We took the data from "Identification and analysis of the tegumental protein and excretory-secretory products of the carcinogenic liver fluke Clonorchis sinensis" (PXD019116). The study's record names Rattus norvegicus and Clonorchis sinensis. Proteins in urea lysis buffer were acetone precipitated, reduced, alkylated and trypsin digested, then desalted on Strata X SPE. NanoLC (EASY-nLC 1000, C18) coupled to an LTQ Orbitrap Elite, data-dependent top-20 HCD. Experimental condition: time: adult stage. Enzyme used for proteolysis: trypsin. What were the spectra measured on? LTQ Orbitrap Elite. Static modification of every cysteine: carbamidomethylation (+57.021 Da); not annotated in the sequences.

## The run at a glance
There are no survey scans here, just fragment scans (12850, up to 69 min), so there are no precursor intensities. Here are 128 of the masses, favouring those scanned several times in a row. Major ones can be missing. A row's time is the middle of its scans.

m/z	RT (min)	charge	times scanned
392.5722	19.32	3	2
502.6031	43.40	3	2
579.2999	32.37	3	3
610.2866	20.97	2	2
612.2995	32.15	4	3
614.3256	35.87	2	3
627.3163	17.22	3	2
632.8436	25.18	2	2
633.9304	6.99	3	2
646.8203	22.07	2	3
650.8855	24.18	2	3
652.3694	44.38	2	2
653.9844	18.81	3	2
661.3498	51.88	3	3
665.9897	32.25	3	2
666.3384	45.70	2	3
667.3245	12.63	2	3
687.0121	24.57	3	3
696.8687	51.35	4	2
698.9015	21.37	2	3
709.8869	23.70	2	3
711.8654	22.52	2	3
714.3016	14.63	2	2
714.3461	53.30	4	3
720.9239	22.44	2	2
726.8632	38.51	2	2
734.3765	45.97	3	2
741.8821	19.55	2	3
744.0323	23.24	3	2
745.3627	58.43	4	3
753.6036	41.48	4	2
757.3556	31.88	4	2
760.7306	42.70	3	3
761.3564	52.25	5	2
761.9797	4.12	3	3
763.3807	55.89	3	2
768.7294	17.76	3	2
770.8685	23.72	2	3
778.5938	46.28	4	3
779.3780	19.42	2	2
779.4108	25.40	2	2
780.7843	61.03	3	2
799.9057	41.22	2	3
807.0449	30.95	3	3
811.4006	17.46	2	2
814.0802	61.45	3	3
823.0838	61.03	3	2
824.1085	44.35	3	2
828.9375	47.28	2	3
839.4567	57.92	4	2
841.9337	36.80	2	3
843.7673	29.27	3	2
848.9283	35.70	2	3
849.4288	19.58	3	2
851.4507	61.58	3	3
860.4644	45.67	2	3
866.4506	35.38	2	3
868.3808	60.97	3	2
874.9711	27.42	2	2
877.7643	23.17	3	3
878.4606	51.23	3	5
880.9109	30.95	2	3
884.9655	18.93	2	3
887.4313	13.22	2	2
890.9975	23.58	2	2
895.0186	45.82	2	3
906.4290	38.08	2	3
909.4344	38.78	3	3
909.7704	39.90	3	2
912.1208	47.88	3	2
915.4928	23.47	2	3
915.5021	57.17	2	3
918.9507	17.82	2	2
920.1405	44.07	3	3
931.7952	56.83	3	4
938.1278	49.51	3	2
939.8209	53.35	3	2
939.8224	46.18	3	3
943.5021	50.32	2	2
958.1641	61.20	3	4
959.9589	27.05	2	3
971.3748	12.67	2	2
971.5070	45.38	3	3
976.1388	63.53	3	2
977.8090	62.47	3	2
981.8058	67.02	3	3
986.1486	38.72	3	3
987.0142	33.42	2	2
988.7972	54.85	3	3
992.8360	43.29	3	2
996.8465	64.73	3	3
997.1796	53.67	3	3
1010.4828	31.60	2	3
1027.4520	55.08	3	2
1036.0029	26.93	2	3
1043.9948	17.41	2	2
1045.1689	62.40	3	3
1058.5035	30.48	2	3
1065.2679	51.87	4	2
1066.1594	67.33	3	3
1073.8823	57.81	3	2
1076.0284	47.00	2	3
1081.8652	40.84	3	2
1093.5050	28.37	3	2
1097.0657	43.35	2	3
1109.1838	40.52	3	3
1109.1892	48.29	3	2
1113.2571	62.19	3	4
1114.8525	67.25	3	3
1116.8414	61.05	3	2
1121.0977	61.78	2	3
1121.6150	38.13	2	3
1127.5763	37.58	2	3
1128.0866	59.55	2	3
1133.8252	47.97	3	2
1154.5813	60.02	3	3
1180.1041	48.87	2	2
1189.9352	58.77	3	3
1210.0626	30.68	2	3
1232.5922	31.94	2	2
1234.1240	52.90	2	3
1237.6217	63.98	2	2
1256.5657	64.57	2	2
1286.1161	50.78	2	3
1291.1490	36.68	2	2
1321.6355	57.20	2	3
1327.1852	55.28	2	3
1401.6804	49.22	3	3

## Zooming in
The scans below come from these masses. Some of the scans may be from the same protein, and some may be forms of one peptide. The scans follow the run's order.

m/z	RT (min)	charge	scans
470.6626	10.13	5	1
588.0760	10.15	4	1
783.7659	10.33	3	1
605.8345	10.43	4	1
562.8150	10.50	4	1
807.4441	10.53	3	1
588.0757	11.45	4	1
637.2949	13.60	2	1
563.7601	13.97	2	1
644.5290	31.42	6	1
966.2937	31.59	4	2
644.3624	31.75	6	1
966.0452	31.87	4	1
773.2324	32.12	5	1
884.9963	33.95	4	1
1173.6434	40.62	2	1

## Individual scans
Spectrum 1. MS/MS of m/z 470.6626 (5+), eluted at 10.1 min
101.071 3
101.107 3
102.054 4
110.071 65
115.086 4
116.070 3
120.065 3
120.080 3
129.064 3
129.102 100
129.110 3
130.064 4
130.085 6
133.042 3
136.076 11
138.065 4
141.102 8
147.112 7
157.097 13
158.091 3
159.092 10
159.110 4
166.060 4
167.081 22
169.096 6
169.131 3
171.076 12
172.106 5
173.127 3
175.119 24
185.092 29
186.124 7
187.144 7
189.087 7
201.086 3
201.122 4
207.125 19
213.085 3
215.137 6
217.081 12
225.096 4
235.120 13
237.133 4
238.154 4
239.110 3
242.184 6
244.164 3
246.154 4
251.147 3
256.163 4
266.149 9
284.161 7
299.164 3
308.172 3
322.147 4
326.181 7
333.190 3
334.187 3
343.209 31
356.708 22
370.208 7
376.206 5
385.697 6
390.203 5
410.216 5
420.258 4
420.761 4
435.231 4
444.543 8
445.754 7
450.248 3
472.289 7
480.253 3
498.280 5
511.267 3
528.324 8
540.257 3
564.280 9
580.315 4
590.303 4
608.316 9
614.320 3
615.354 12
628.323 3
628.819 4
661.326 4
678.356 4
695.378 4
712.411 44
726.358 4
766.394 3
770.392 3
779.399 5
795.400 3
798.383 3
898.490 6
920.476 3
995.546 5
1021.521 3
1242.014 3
Peptide call: TDLKPSHIEPHVPSVPSGKPAR
Probability: 99%
Not ruled out: nothing close
Source protein: Pyruvate carboxylase (CSKR_100146, A0A8T1LZE6)
Peak identities: 175.119 = y1 +R, 246.154 = y2 +A, 343.209 = y3 +P, 172.106 = y3^2, 528.324 = y5 +GK, 615.354 = y6 +S, 712.411 = y7 +P, 356.708 = y7^2, 995.546 = y10 +PSV, 498.280 = y10^2, 217.081 = b2 +TD, 779.399 = b7, 390.203 = b7^2, 1021.521 = b9 +IE, 511.267 = b9^2, 628.323 = b11^2 +PH, 158.091 = y1-17, 326.181 = y3-17, 695.378 = y7-17, 189.087 = a2, 266.149 = VPS-18 internal, 284.161 = VPS internal, 322.147 = PSH internal, 334.187 = PHV internal, 370.208 = PSGK internal, 435.231 = PSHI internal, 661.326 = PSHIEP internal, 101.107 = K immonium, 102.054 = E immonium, 110.071 = H immonium, 628.819 = b11^2 iso1

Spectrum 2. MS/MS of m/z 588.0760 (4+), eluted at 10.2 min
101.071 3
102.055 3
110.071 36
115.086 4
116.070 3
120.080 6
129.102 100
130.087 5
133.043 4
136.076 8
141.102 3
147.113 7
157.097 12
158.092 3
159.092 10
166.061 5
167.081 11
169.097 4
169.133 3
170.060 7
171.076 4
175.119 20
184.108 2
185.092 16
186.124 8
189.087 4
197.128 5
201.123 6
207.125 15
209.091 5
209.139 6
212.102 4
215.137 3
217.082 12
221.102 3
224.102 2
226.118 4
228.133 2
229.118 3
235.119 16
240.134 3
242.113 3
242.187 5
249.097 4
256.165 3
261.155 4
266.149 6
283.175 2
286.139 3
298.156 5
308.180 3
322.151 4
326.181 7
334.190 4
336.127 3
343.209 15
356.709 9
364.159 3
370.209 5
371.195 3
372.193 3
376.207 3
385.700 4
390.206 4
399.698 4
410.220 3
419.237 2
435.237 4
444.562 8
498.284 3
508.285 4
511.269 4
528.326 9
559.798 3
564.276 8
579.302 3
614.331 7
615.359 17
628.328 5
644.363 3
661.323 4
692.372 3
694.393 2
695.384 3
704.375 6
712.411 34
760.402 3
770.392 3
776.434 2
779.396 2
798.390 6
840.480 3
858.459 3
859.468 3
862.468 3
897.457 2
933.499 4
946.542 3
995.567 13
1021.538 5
The same neutral mass as scan 1, in a different charge state and at about the same time. The peaks in common include that scan's y1, y3, y5, y6, y7, y7^2, y10 and y10^2.
Peptide call: TDLKPSHIEPHVPSVPSGKPAR
Probability: 99%
Not ruled out: nothing close
Source protein: Pyruvate carboxylase (CSKR_100146, A0A8T1LZE6)
Peak identities: 175.119 = y1 +R, 343.209 = y3 +PA, 528.326 = y5 +GK, 615.359 = y6 +S, 308.180 = y6^2, 712.411 = y7 +P, 356.709 = y7^2, 995.567 = y10 +PSV, 498.284 = y10^2, 217.082 = b2 +TD, 390.206 = b7^2, 1021.538 = b9 +IE, 511.269 = b9^2, 559.798 = b10^2 +P, 628.328 = b11^2 +H, 158.092 = y1-17, 326.181 = y3-17, 694.393 = y7-18, 695.384 = y7-17, 189.087 = a2, 224.102 = PSG-18 internal, 242.113 = PSG internal, 283.175 = GKP internal, 322.151 = PSH internal, 334.190 = PHV internal, 364.159 = EPH internal, 370.209 = PSGK internal, 371.195 = SVPS internal, 435.237 = PSHI internal, 564.276 = PSHIE internal, 102.055 = E immonium, 110.071 = H immonium

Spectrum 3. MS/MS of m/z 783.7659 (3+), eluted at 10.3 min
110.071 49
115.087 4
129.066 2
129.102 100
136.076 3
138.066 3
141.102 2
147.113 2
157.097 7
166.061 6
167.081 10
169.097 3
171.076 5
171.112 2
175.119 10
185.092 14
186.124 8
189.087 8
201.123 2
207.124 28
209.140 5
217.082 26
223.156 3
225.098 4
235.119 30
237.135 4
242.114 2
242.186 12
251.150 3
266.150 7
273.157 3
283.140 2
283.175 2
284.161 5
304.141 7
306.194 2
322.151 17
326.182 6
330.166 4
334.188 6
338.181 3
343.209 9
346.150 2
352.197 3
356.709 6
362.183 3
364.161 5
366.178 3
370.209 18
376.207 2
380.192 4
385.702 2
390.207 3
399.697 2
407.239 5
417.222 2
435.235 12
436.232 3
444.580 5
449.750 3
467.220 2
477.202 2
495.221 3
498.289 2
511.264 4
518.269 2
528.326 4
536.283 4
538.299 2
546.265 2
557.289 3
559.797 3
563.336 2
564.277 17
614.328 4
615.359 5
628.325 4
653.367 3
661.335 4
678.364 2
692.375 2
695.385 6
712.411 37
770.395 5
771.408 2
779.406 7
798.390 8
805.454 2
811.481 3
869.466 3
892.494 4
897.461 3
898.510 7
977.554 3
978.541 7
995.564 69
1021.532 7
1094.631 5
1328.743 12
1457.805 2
The same neutral mass as scan 1, at another charge and at about the same time. Recurring here: scan 1's y1, y3, y5, y6, y7, y7^2, y10 and y10^2.
Peptide call: TDLKPSHIEPHVPSVPSGKPAR
Probability: 99%
Not ruled out: nothing close
Source protein: Pyruvate carboxylase (CSKR_100146, A0A8T1LZE6)
Peak identities: 175.119 = y1 +R, 343.209 = y3 +PA, 528.326 = y5 +GK, 615.359 = y6 +S, 712.411 = y7 +P, 356.709 = y7^2, 811.481 = y8 +V, 898.510 = y9 +S, 995.564 = y10 +P, 498.289 = y10^2, 1094.631 = y11 +V, 1328.743 = y13 +PH, 217.082 = b2 +TD, 330.166 = b3 +L, 779.406 = b7, 390.207 = b7^2, 892.494 = b8 +I, 1021.532 = b9 +E, 559.797 = b10^2 +P, 628.325 = b11^2 +H, 326.182 = y3-17, 695.385 = y7-17, 977.554 = y10-18, 978.541 = y10-17, 189.087 = a2, 141.102 = PA-28 internal, 157.097 = PS-28 internal, 167.081 = PS-18 internal, 169.097 = PA internal, 185.092 = PS internal, 186.124 = GK internal, 207.124 = PH-28 internal, 209.140 = HV-28 internal, 223.156 = HI-28 internal, 225.098 = SH internal, 235.119 = PH internal, 237.135 = HV internal, 242.114 = PSG internal, 242.186 = LK internal, 251.150 = HI internal, 266.150 = VPS-18 internal, 273.157 = SGK internal, 283.175 = GKP internal, 284.161 = VPS internal, 304.141 = PSH-18 internal, 322.151 = PSH internal, 334.188 = PHV internal, 338.181 = SHI internal, 346.150 = EPH-18 internal, 362.183 = HIE-18 internal, 364.161 = EPH internal, 370.209 = PSGK internal, 380.192 = HIE internal, 435.235 = PSHI internal, 518.269 = PHVPS internal, 538.299 = PSGKPA internal, 564.277 = PSHIE internal, 661.335 = PSHIEP internal, 110.071 = H immonium

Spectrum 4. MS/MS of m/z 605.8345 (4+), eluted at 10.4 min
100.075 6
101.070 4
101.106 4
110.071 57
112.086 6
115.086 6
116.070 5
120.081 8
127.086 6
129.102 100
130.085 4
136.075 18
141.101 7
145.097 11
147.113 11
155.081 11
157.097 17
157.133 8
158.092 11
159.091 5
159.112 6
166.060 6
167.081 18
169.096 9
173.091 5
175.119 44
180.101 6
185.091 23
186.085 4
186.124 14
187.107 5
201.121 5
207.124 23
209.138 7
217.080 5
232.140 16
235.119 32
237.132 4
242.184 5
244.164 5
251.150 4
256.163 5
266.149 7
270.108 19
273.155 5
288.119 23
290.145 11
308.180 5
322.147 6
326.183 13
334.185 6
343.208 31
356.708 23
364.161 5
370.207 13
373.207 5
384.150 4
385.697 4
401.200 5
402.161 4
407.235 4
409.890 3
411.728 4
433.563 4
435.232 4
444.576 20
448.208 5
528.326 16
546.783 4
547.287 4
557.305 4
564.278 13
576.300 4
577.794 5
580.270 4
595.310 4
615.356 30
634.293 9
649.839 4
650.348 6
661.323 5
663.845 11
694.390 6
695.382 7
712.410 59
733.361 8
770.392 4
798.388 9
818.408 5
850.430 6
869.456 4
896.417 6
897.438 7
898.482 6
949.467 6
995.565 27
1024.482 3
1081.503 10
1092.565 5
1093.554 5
Against scan 1, the neutral mass is about 71.03 Da heavier. The peaks in common include scan 1's y1, y3, y5, y6, y7, y7^2 and y10. Shifted by that mass, divided by the ion's charge: scan 1's b2 to 288.119 (b3 here), b7 to 850.430 (b8 here), b9 to 1092.565 (b10 here), b9^2 to 546.783 (b10^2 here), b11^2 to 663.845 (b12^2 here).
Peptide call: ATDLKPSHIEPHVPSVPSGKPAR
Probability: 99%
Not ruled out: nothing close
Source protein: Pyruvate carboxylase (CSKR_100146, A0A8T1LZE6)
Peak identities: 175.119 = y1 +R, 343.208 = y3 +PA, 528.326 = y5 +GK, 615.356 = y6 +S, 308.180 = y6^2, 712.410 = y7 +P, 356.708 = y7^2, 995.565 = y10 +PSV, 173.091 = b2 +AT, 288.119 = b3 +D, 401.200 = b4 +L, 850.430 = b8, 1092.565 = b10 +IE, 546.783 = b10^2, 595.310 = b11^2 +P, 663.845 = b12^2 +H, 158.092 = y1-17, 326.183 = y3-17, 694.390 = y7-18, 155.081 = b2-18, 270.108 = b3-18, 695.382 = b7-18, 145.097 = a2, 373.207 = a4, 273.155 = SGK internal, 334.185 = PHV internal, 364.161 = EPH internal, 370.207 = PSGK internal, 435.232 = PSHI internal, 564.278 = PSHIE internal, 101.106 = K immonium, 110.071 = H immonium, 112.086 = R-17 immonium, 547.287 = b10^2 iso1

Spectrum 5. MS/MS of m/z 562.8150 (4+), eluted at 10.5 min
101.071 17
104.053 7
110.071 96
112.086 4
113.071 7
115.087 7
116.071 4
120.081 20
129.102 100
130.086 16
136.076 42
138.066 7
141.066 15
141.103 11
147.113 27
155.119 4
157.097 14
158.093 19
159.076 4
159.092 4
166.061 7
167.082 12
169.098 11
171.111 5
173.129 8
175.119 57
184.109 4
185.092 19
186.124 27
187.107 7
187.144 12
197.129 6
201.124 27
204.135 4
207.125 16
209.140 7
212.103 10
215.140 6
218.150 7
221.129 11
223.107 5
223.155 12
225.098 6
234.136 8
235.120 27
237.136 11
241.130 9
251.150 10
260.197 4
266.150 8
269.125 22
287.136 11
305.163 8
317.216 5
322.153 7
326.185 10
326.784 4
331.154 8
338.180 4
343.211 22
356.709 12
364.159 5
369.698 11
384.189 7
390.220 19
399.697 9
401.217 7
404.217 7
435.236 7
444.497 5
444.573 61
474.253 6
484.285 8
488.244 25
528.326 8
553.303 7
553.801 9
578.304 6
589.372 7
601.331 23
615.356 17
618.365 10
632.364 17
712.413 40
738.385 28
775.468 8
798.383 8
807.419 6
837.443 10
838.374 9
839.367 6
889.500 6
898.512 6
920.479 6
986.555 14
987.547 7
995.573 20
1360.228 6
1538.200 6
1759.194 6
Compared with scan 2, the neutral mass is about 101.04 Da lighter. Recurring here: that scan's y1, y3, y5, y6, y7, y7^2 and y10. Shifted by that mass: scan 2's b9 to 920.479 (b8 here).
Peptide call: DLKPSHIEPHVPSVPSGKPAR
Probability: 90%
Not ruled out: nothing close
Source protein: Pyruvate carboxylase (CSKR_100146, A0A8T1LZE6)
Peak identities: 175.119 = y1 +R, 343.211 = y3 +PA, 528.326 = y5 +GK, 615.356 = y6 +S, 712.413 = y7 +P, 356.709 = y7^2, 898.512 = y9 +SV, 995.573 = y10 +P, 920.479 = b8, 158.093 = y1-17, 326.185 = y3-17, 201.124 = a2, 322.153 = PSH internal, 338.180 = SHI internal, 435.236 = PSHI internal, 110.071 = H immonium, 112.086 = R-17 immonium

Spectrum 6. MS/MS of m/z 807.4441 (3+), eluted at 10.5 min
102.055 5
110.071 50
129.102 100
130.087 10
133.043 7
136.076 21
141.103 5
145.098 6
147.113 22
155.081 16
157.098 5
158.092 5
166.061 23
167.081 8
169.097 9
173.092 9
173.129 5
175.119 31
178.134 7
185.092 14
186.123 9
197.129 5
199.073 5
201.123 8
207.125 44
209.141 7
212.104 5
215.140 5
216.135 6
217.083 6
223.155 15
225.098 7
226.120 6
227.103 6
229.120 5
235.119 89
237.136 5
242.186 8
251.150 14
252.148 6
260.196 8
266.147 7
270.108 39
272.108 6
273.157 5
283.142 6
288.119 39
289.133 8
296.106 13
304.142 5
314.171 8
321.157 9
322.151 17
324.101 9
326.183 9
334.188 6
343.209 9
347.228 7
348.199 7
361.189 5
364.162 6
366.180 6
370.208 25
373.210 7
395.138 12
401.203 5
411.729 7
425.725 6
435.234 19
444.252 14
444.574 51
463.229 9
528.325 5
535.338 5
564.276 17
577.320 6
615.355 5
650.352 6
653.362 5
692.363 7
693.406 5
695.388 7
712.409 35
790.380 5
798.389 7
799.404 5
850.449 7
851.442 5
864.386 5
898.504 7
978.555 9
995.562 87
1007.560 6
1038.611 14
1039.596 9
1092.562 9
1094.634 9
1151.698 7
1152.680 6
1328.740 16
The same neutral mass as scan 4, at another charge and at about the same time. The peaks in common include that scan's b8, b10, y1, y3, y5, y6, y7 and y10.
Peptide call: ATDLKPSHIEPHVPSVPSGKPAR
Probability: 99%
Not ruled out: nothing close
Source protein: Pyruvate carboxylase (CSKR_100146, A0A8T1LZE6)
Peak identities: 175.119 = y1 +R, 343.209 = y3 +PA, 528.325 = y5 +GK, 615.355 = y6 +S, 712.409 = y7 +P, 898.504 = y9 +SV, 995.562 = y10 +P, 1094.634 = y11 +V, 1328.740 = y13 +PH, 173.092 = b2 +AT, 288.119 = b3 +D, 401.203 = b4 +L, 850.449 = b8, 425.725 = b8^2, 1092.562 = b10 +IE, 158.092 = y1-17, 326.183 = y3-17, 695.388 = y7-17, 348.199 = y7-17^2, 155.081 = b2-18, 270.108 = b3-18, 145.098 = a2, 373.210 = a4, 273.157 = SGK internal, 304.142 = PSH-18 internal, 322.151 = PSH internal, 334.188 = PHV internal, 364.162 = EPH internal, 370.208 = PSGK internal, 435.234 = PSHI internal, 463.229 = EPHV internal, 564.276 = PSHIE internal, 102.055 = E immonium, 110.071 = H immonium

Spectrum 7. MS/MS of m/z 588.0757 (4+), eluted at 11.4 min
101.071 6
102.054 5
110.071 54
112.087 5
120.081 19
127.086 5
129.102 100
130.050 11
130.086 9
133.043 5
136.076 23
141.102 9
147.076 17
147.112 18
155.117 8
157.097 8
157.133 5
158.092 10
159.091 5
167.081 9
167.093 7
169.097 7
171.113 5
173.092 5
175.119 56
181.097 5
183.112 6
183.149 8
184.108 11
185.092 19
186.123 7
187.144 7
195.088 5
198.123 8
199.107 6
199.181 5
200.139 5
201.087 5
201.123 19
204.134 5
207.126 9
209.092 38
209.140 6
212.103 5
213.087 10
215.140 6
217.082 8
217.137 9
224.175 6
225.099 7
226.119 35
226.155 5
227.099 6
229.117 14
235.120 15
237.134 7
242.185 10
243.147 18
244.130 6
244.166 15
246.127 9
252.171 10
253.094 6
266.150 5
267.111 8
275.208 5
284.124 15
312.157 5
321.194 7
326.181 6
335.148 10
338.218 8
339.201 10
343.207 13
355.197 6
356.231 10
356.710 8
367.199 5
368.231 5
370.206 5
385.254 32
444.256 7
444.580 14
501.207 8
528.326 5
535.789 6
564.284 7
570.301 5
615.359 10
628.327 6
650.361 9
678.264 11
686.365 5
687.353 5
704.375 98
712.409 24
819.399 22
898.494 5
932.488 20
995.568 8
Same precursor as scan 2. Recurring here: scan 2's b11^2, y1, y3, y5, y6, y7, y7^2 and y10.
Peptide call: TDLKPSHIEPHVPSVPSGKPAR
Probability: 90%
Not ruled out: nothing close
Source protein: Pyruvate carboxylase (CSKR_100146, A0A8T1LZE6)
Peak identities: 175.119 = y1 +R, 343.207 = y3 +PA, 528.326 = y5 +GK, 615.359 = y6 +S, 712.409 = y7 +P, 356.710 = y7^2, 995.568 = y10 +PSV, 217.082 = b2 +TD, 628.327 = b11^2, 158.092 = y1-17, 326.181 = y3-17, 312.157 = b3-18, 102.054 = E immonium, 110.071 = H immonium, 112.087 = R-17 immonium

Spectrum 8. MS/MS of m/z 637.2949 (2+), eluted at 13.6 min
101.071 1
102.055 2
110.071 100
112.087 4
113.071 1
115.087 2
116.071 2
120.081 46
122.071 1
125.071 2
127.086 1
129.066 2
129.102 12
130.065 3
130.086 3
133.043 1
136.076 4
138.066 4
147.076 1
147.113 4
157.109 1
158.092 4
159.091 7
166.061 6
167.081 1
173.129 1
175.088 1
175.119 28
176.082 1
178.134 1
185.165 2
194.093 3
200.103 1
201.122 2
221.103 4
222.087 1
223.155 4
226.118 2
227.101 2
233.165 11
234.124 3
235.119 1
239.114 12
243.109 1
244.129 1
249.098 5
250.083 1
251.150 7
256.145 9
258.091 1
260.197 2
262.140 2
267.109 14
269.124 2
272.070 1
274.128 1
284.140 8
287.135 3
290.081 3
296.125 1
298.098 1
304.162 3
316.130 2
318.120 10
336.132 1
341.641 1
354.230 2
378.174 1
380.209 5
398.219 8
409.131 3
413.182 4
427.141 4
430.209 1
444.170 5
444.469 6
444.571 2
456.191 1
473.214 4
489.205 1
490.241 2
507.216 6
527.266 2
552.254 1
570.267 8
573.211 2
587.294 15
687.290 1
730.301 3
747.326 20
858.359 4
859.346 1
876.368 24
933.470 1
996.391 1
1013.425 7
Peptide call: FLHECPWER
Probability: 99%
Not ruled out: nothing close
Source protein: Pyruvate carboxylase (CSKR_100146, A0A8T1LZE6)
Peak identities: 175.119 = y1 +R, 304.162 = y2 +E, 490.241 = y3 +W, 587.294 = y4 +P, 747.326 = y5 +C, 876.368 = y6 +E, 1013.425 = y7 +H, 507.216 = y7^2, 398.219 = b3 +FLH, 527.266 = b4 +E, 687.290 = b5 +C, 157.109 = y1-18, 158.092 = y1-17, 287.135 = y2-17, 473.214 = y3-17, 570.267 = y4-17, 730.301 = y5-17, 858.359 = y6-18, 859.346 = y6-17, 996.391 = y7-17, 380.209 = b3-18, 233.165 = a2, 223.155 = LH-28 internal, 239.114 = HE-28 internal, 249.098 = HE-18 internal, 251.150 = LH internal, 256.145 = PW-28 internal, 258.091 = CP internal, 267.109 = HE internal, 272.070 = EC-18 internal, 284.140 = PW internal, 290.081 = EC internal, 316.130 = WE internal, 409.131 = HEC-18 internal, 413.182 = PWE internal, 427.141 = HEC internal, 444.170 = CPW internal, 573.211 = ECPW internal, 102.055 = E immonium, 110.071 = H immonium, 112.087 = R-17 immonium, 120.081 = F immonium, 133.043 = C(cam) immonium, 159.091 = W immonium

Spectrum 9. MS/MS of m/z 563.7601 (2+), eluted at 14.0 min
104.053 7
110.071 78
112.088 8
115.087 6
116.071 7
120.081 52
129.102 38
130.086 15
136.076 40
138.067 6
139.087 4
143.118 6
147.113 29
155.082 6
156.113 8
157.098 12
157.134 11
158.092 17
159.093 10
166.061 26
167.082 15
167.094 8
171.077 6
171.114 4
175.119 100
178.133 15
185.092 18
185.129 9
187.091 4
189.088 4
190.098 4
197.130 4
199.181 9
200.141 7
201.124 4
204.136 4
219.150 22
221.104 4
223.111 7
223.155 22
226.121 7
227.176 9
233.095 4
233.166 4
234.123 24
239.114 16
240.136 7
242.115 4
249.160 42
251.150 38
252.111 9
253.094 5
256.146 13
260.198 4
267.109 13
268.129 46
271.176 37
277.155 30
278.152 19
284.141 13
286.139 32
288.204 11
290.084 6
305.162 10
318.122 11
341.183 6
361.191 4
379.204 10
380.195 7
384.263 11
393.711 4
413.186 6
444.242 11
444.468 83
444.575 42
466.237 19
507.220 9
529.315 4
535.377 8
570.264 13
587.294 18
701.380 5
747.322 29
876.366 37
Against scan 8, the neutral mass is about 147.07 Da lighter. Recurring here: scan 8's y1, y4, y5, y6 and y7^2. Moved by the same mass: scan 8's b3 to 251.150 (b2 here), b4 to 380.195 (b3 here).
Peptide call: LHECPWER
Probability: 99%
Not ruled out: nothing close
Source protein: Pyruvate carboxylase (CSKR_100146, A0A8T1LZE6)
Peak identities: 175.119 = y1 +R, 587.294 = y4 +PWE, 747.322 = y5 +C, 876.366 = y6 +E, 507.220 = y7^2 +H, 251.150 = b2 +LH, 380.195 = b3 +E, 158.092 = y1-17, 570.264 = y4-17, 223.155 = a2, 110.071 = H immonium, 112.088 = R-17 immonium, 159.093 = W immonium

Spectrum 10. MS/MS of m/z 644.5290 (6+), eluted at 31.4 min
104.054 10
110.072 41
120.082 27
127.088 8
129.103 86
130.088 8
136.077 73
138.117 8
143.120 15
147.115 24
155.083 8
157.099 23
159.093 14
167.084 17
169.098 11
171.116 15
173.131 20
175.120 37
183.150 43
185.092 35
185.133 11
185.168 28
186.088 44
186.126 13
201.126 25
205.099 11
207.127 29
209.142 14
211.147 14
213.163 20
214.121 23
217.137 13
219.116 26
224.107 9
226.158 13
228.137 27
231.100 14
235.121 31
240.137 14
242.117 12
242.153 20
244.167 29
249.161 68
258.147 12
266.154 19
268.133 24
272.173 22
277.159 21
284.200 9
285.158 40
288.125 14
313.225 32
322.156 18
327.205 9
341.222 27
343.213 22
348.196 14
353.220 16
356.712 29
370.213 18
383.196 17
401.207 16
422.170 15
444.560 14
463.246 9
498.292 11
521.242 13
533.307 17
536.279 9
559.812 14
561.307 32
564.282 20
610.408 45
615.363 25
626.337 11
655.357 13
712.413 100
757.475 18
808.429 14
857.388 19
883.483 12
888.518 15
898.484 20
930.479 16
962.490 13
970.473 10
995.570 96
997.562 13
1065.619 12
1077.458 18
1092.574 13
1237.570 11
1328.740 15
Against scan 6, this peptide measures about 1441.82 Da heavier. The peaks in common include scan 6's y1, y3, y6, y7, y10 and y13.
Peptide call: YIANVLVN(deam)GPSTVLATDLKPSHIEPHVPSVPSGKPAR
Probability: 60%
Not ruled out: YIANVLVNGPSTVLATDLKPSHIEPHVPSVPSGKPAR picked at isotope +1 (prob. 30%)
Either deamidation, or the instrument picked a heavier isotope.
Source protein: Pyruvate carboxylase (CSKR_100146, A0A8T1LZE6)
Peak identities, taking the likeliest candidate: 175.120 = y1 +R, 343.213 = y3 +PA, 615.363 = y6 +SGK, 712.413 = y7 +P, 356.712 = y7^2, 995.570 = y10 +PSV, 498.292 = y10^2, 1328.740 = y13 +PHV, 277.159 = b2 +YI, 348.196 = b3 +A, 561.307 = b5 +NV, 249.161 = a2, 224.107 = GPS-18 internal, 242.117 = GPS internal, 284.200 = VLA internal, 285.158 = ANV internal, 322.156 = PSH internal, 327.205 = NVL internal, 370.213 = PSGK internal, 401.207 = LATD internal, 564.282 = PSHIE internal, 110.072 = H immonium, 136.077 = Y immonium

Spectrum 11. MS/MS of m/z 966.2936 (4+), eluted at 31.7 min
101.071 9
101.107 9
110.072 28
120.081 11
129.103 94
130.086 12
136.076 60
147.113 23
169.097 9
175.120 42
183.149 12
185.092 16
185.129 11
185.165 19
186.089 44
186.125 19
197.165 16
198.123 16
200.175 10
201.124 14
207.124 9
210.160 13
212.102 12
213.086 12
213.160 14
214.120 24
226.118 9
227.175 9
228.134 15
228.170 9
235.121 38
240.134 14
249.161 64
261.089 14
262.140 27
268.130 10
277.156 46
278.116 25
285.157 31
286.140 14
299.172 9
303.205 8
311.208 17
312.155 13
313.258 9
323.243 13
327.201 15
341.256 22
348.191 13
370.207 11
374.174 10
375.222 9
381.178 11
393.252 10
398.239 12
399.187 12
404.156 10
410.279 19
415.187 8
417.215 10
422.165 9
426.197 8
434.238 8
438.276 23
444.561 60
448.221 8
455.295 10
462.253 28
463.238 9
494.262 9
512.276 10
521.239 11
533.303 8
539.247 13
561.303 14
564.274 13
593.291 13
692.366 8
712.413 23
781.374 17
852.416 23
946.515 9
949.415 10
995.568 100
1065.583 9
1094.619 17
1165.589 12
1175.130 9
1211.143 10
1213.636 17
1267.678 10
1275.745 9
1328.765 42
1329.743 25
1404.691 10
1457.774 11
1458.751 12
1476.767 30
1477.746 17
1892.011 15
Compared with scan 6, the neutral mass is about 1441.83 Da heavier. Recurring here: that scan's y1, y7, y10, y11 and y13.
Peptide call: YIANVLVN(deam)GPSTVLATDLKPSHIEPHVPSVPSGKPAR
Probability: 65%
Not ruled out: YIANVLVNGPSTVLATDLKPSHIEPHVPSVPSGKPAR picked at isotope +1 (prob. 20%)
Either deamidation, or the instrument picked a heavier isotope.
Source protein: Pyruvate carboxylase (CSKR_100146, A0A8T1LZE6)
Peak identities, taking the likeliest candidate: 175.120 = y1 +R, 712.413 = y7, 995.568 = y10 +PSV, 1094.619 = y11 +V, 1328.765 = y13 +PH, 1457.774 = y14 +E, 1892.011 = y18, 946.515 = y18^2, 1175.130 = y22^2, 277.156 = b2 +YI, 348.191 = b3 +A, 561.303 = b5 +NV, 1267.678 = b24^2, 299.172 = y6-18^2, 249.161 = a2, 268.130 = PST-18 internal, 285.157 = ANV internal, 286.140 = PST internal, 327.201 = NVL internal, 370.207 = PSGK internal, 398.239 = IANV internal, 564.274 = PSHIE internal, 101.107 = K immonium, 110.072 = H immonium, 136.076 = Y immonium

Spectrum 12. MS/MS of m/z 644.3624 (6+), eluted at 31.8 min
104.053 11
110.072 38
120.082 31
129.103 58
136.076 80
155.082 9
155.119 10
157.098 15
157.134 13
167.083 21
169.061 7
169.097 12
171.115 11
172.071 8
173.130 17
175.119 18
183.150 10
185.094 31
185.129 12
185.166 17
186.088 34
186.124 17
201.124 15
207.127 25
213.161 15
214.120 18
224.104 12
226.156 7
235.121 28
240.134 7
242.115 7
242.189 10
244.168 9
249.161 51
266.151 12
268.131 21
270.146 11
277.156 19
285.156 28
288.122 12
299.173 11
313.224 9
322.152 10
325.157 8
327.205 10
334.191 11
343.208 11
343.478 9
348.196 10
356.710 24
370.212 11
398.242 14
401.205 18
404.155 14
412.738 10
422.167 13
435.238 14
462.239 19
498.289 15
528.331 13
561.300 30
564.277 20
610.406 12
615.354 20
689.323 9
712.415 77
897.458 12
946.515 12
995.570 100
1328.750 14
Against scan 6, this peptide measures about 1440.82 Da heavier. Shared peaks include that scan's y1, y3, y5, y6, y7, y10 and y13.
Peptide call: YIANVLVNGPSTVLATDLKPSHIEPHVPSVPSGKPAR
Probability: 90%
Not ruled out: nothing close
Source protein: Pyruvate carboxylase (CSKR_100146, A0A8T1LZE6)
Peak identities: 175.119 = y1 +R, 343.208 = y3 +PA, 528.331 = y5 +GK, 615.354 = y6 +S, 712.415 = y7 +P, 356.710 = y7^2, 995.570 = y10 +PSV, 498.289 = y10^2, 1328.750 = y13 +PHV, 946.515 = y18^2, 277.156 = b2 +YI, 348.196 = b3 +A, 462.239 = b4 +N, 561.300 = b5 +V, 299.173 = y6-18^2, 249.161 = a2, 155.082 = GP internal, 157.098 = PS-28 internal, 157.134 = IA-28 internal, 167.083 = PS-18 internal, 169.097 = PA internal, 172.071 = NG internal, 173.130 = TV-28 internal, 185.094 = PS internal, 185.129 = IA internal, 185.166 = VL-28 internal, 186.088 = AN internal, 186.124 = GK internal, 201.124 = TV internal, 207.127 = PH-28 internal, 213.161 = VL internal, 214.120 = NV internal, 224.104 = GPS-18 internal, 226.156 = KP internal, 235.121 = PH internal, 242.115 = GPS internal, 242.189 = LK internal, 285.156 = ANV internal, 288.122 = ATD internal, 322.152 = PSH internal, 327.205 = NVL internal, 334.191 = PHV internal, 370.212 = PSGK internal, 398.242 = IANV internal, 401.205 = LATD internal, 435.238 = PSHI internal, 564.277 = PSHIE internal, 110.072 = H immonium, 136.076 = Y immonium

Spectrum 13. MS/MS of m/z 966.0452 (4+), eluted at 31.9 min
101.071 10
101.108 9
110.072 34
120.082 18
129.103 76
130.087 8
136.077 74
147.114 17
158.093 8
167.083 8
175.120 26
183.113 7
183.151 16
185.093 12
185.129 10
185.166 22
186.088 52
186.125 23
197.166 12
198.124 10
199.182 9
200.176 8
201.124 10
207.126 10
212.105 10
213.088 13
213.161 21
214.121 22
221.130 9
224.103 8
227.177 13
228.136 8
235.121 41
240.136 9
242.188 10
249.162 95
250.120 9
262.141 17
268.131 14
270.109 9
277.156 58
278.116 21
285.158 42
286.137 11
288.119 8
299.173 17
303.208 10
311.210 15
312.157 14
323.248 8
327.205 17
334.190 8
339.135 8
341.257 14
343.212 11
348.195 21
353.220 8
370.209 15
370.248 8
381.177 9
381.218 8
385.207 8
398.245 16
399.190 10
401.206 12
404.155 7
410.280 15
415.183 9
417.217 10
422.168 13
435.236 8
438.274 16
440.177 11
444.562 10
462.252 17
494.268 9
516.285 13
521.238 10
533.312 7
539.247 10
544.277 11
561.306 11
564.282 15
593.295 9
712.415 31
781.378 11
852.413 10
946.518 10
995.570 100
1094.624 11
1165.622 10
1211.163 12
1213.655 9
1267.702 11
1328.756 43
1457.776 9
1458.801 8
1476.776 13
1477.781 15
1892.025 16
The same neutral mass as scan 12, in a different charge state and at about the same time. Recurring here: scan 12's b3, b5, y1, y3, y7, y10, y13 and y18^2.
Peptide call: YIANVLVNGPSTVLATDLKPSHIEPHVPSVPSGKPAR
Probability: 90%
Not ruled out: nothing close
Source protein: Pyruvate carboxylase (CSKR_100146, A0A8T1LZE6)
Peak identities: 175.120 = y1 +R, 343.212 = y3 +PA, 712.415 = y7, 995.570 = y10 +PSV, 1328.756 = y13 +PHV, 1892.025 = y18, 946.518 = y18^2, 277.156 = b2 +YI, 348.195 = b3 +A, 561.306 = b5 +NV, 158.093 = y1-17, 544.277 = b5-17, 249.162 = a2, 533.312 = a5, 270.109 = ATD-18 internal, 285.158 = ANV internal, 288.119 = ATD internal, 299.173 = IAN internal, 327.205 = NVL internal, 334.190 = PHV internal, 370.209 = PSGK internal, 381.218 = PSVP internal, 398.245 = IANV internal, 401.206 = LATD internal, 435.236 = PSHI internal, 564.282 = PSHIE internal, 101.108 = K immonium, 110.072 = H immonium, 136.077 = Y immonium

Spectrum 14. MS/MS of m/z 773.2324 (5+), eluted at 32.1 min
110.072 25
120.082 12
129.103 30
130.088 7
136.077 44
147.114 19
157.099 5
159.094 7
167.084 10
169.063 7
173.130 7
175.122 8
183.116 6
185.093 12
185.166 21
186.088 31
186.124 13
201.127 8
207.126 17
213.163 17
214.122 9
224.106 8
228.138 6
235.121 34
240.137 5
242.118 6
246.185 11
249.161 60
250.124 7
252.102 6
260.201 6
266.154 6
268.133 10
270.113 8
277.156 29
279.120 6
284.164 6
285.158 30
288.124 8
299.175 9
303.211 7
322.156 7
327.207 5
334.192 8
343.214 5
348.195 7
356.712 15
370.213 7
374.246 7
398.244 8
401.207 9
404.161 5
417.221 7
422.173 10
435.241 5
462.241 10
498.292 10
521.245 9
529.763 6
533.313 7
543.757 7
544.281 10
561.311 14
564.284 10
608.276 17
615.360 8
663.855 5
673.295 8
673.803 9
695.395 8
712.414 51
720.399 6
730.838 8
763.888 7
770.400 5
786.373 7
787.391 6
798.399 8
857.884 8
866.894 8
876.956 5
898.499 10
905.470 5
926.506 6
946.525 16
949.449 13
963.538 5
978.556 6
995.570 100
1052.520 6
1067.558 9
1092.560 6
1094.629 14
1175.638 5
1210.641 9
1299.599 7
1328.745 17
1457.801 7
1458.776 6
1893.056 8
Against scan 13, this peptide measures about 0.97 Da heavier. The peaks in common include scan 13's b3, b5, y1, y3, y7, y10, y13 and y18^2.
Peptide call: YIANVLVN(deam)GPSTVLATDLKPSHIEPHVPSVPSGKPAR
Probability: 55%
Not ruled out: YIANVLVNGPSTVLATDLKPSHIEPHVPSVPSGKPAR picked at isotope +1 (prob. 30%)
Either deamidation, or the instrument picked a heavier isotope.
Source protein: Pyruvate carboxylase (CSKR_100146, A0A8T1LZE6)
Peak identities, taking the likeliest candidate: 175.122 = y1 +R, 343.214 = y3 +PA, 615.360 = y6 +SGK, 712.414 = y7 +P, 356.712 = y7^2, 898.499 = y9 +SV, 995.570 = y10 +P, 498.292 = y10^2, 1094.629 = y11 +V, 1328.745 = y13 +PH, 1457.801 = y14 +E, 946.525 = y18^2, 1210.641 = y23^2, 277.156 = b2 +YI, 348.195 = b3 +A, 462.241 = b4 +N, 561.311 = b5 +V, 299.175 = y6-18^2, 695.395 = y7-17, 978.556 = y10-17, 720.399 = y14-18^2, 544.281 = b5-17, 249.161 = a2, 533.313 = a5, 157.099 = PS-28 internal, 167.084 = PS-18 internal, 173.130 = TV-28 internal, 183.116 = TV-18 internal, 185.093 = PS internal, 185.166 = VL-28 internal, 186.088 = AN internal, 186.124 = GK internal, 201.127 = TV internal, 207.126 = PH-28 internal, 213.163 = VL internal, 214.122 = NV internal, 235.121 = PH internal, 266.154 = VPS-18 internal, 284.164 = VPS internal, 285.158 = ANV internal, 288.124 = ATD internal, 322.156 = PSH internal, 327.207 = NVL internal, 334.192 = PHV internal, 370.213 = PSGK internal, 398.244 = IANV internal, 401.207 = LATD internal, 435.241 = PSHI internal, 564.284 = PSHIE internal, 110.072 = H immonium, 136.077 = Y immonium

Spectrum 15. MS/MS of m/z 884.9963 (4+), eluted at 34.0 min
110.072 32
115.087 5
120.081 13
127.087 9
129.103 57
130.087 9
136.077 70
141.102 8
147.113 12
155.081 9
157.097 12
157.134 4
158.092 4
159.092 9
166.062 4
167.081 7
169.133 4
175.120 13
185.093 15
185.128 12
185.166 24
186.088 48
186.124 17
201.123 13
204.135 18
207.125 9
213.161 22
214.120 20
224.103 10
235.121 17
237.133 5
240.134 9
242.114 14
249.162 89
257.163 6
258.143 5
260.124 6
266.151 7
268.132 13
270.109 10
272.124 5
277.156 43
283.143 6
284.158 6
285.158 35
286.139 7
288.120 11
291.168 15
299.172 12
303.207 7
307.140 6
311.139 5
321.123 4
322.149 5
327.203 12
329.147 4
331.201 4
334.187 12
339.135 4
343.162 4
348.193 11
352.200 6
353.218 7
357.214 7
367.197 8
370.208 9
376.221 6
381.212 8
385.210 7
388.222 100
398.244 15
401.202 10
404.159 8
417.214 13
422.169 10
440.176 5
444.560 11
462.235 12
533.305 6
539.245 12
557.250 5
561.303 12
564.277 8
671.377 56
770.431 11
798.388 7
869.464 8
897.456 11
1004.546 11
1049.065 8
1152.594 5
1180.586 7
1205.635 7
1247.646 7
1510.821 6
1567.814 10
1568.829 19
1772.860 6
Relative to scan 12, this peptide measures about 324.17 Da lighter. The peaks in common include that scan's b2, b3, b4 and b5.
Peptide call: YIANVLVNGPSTVLATDLKPSHIEPHVPSVPSGK
Probability: 90%
Not ruled out: nothing close
Source protein: Pyruvate carboxylase (CSKR_100146, A0A8T1LZE6)
Peak identities: 147.113 = y1 +K, 204.135 = y2 +G, 291.168 = y3 +S, 388.222 = y4 +P, 671.377 = y7 +PSV, 770.431 = y8 +V, 1004.546 = y10 +PH, 1567.814 = y15, 277.156 = b2 +YI, 348.193 = b3 +A, 462.235 = b4 +N, 561.303 = b5 +V, 129.103 = y1-18, 130.087 = y1-17, 186.124 = y2-18, 370.208 = y4-18, 249.162 = a2, 533.305 = a5, 224.103 = GPS-18 internal, 242.114 = GPS internal, 268.132 = PST-18 internal, 270.109 = ATD-18 internal, 285.158 = ANV internal, 286.139 = PST internal, 288.120 = ATD internal, 299.172 = IAN internal, 322.149 = PSH internal, 327.203 = NVL internal, 334.187 = PHV internal, 343.162 = GPST internal, 357.214 = DLK internal, 381.212 = PSVP internal, 385.210 = PSTV internal, 401.202 = LATD internal, 564.277 = PSHIE internal, 110.072 = H immonium, 136.077 = Y immonium

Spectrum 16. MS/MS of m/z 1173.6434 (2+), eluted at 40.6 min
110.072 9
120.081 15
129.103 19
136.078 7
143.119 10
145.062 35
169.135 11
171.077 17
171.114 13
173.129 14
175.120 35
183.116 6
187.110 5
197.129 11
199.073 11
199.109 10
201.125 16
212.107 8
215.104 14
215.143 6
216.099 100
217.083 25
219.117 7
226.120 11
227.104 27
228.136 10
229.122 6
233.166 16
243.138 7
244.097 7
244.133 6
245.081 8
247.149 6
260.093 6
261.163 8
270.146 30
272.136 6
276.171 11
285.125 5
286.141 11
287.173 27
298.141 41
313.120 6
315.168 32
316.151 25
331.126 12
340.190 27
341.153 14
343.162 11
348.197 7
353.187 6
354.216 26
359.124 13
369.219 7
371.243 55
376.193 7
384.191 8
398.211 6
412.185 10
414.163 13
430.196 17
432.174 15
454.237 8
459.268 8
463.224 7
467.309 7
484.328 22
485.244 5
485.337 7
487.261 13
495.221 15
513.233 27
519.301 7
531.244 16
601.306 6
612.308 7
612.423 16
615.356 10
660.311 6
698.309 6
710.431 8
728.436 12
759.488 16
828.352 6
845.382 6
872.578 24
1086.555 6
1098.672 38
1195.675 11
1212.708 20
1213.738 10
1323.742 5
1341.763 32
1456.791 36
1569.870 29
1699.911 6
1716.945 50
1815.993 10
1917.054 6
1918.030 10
Peptide call: SGAVDTVFIDENPELFKLPVR
Probability: 99%
Not ruled out: nothing close
Source protein: Pyruvate carboxylase (CSKR_100146, A0A8T1LZE6)
Peak identities: 175.120 = y1 +R, 371.243 = y3 +PV, 484.328 = y4 +L, 612.423 = y5 +K, 759.488 = y6 +F, 872.578 = y7 +L, 1098.672 = y9 +PE, 1212.708 = y10 +N, 1341.763 = y11 +E, 1456.791 = y12 +D, 1569.870 = y13 +I, 1716.945 = y14 +F, 1815.993 = y15 +V, 1917.054 = y16 +T, 145.062 = b2 +SG, 216.099 = b3 +A, 315.168 = b4 +V, 430.196 = b5 +D, 531.244 = b6 +T, 354.216 = y3-17, 1323.742 = y11-18, 1699.911 = y14-17, 412.185 = b5-18, 513.233 = b6-18, 612.308 = b7-18, 287.173 = a4, 143.119 = AV-28 internal, 169.135 = PV-28 internal, 171.114 = AV internal, 173.129 = TV-28 internal, 183.116 = TV-18 internal, 187.110 = VD-28 internal, 197.129 = PV internal, 199.073 = DT-18 internal, 199.109 = PE-28 internal, 201.125 = TV internal, 215.104 = VD internal, 217.083 = DT internal, 227.104 = PE internal, 228.136 = GAV internal, 233.166 = FI-28 internal, 261.163 = FI internal, 276.171 = FK internal, 286.141 = AVD internal, 298.141 = VDT-18 internal, 316.151 = VDT internal, 340.190 = PEL internal, 343.162 = GAVD internal, 348.197 = TVF internal, 359.124 = DEN internal, 463.224 = DTVF internal, 487.261 = PELF internal, 615.356 = PELFK internal, 728.436 = PELFKL internal, 120.081 = F immonium

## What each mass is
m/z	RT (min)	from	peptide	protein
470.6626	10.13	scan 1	TDLKPSHIEPHVPSVPSGKPAR	Pyruvate carboxylase (A0A8T1LZE6)
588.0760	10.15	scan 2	TDLKPSHIEPHVPSVPSGKPAR	Pyruvate carboxylase (A0A8T1LZE6)
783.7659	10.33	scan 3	TDLKPSHIEPHVPSVPSGKPAR	Pyruvate carboxylase (A0A8T1LZE6)
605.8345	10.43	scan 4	ATDLKPSHIEPHVPSVPSGKPAR	Pyruvate carboxylase (A0A8T1LZE6)
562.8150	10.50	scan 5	DLKPSHIEPHVPSVPSGKPAR	Pyruvate carboxylase (A0A8T1LZE6)
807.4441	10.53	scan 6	ATDLKPSHIEPHVPSVPSGKPAR	Pyruvate carboxylase (A0A8T1LZE6)
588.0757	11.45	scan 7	TDLKPSHIEPHVPSVPSGKPAR	Pyruvate carboxylase (A0A8T1LZE6)
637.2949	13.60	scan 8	FLHECPWER	Pyruvate carboxylase (A0A8T1LZE6)
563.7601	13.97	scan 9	LHECPWER	Pyruvate carboxylase (A0A8T1LZE6)
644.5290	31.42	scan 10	YIANVLVN(deam)GPSTVLATDLKPSHIEPHVPSVPSGKPAR (uncertain)	Pyruvate carboxylase (A0A8T1LZE6)
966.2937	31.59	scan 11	YIANVLVN(deam)GPSTVLATDLKPSHIEPHVPSVPSGKPAR (uncertain)	Pyruvate carboxylase (A0A8T1LZE6)
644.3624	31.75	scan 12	YIANVLVNGPSTVLATDLKPSHIEPHVPSVPSGKPAR	Pyruvate carboxylase (A0A8T1LZE6)
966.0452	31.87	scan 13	YIANVLVNGPSTVLATDLKPSHIEPHVPSVPSGKPAR	Pyruvate carboxylase (A0A8T1LZE6)
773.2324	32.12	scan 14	YIANVLVN(deam)GPSTVLATDLKPSHIEPHVPSVPSGKPAR (uncertain)	Pyruvate carboxylase (A0A8T1LZE6)
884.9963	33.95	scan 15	YIANVLVNGPSTVLATDLKPSHIEPHVPSVPSGK	Pyruvate carboxylase (A0A8T1LZE6)
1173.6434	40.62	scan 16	SGAVDTVFIDENPELFKLPVR	Pyruvate carboxylase (A0A8T1LZE6)

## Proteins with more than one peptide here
- Scans 1, 2, 3, 4, 5, 6, 7, 8, 9, 10, 11, 12, 13, 14, 15 and 16: 8 peptides of Pyruvate carboxylase (CSKR_100146, A0A8T1LZE6). These scans cover residues 480-500, 510-546 and 625-633 of its 1185 residues.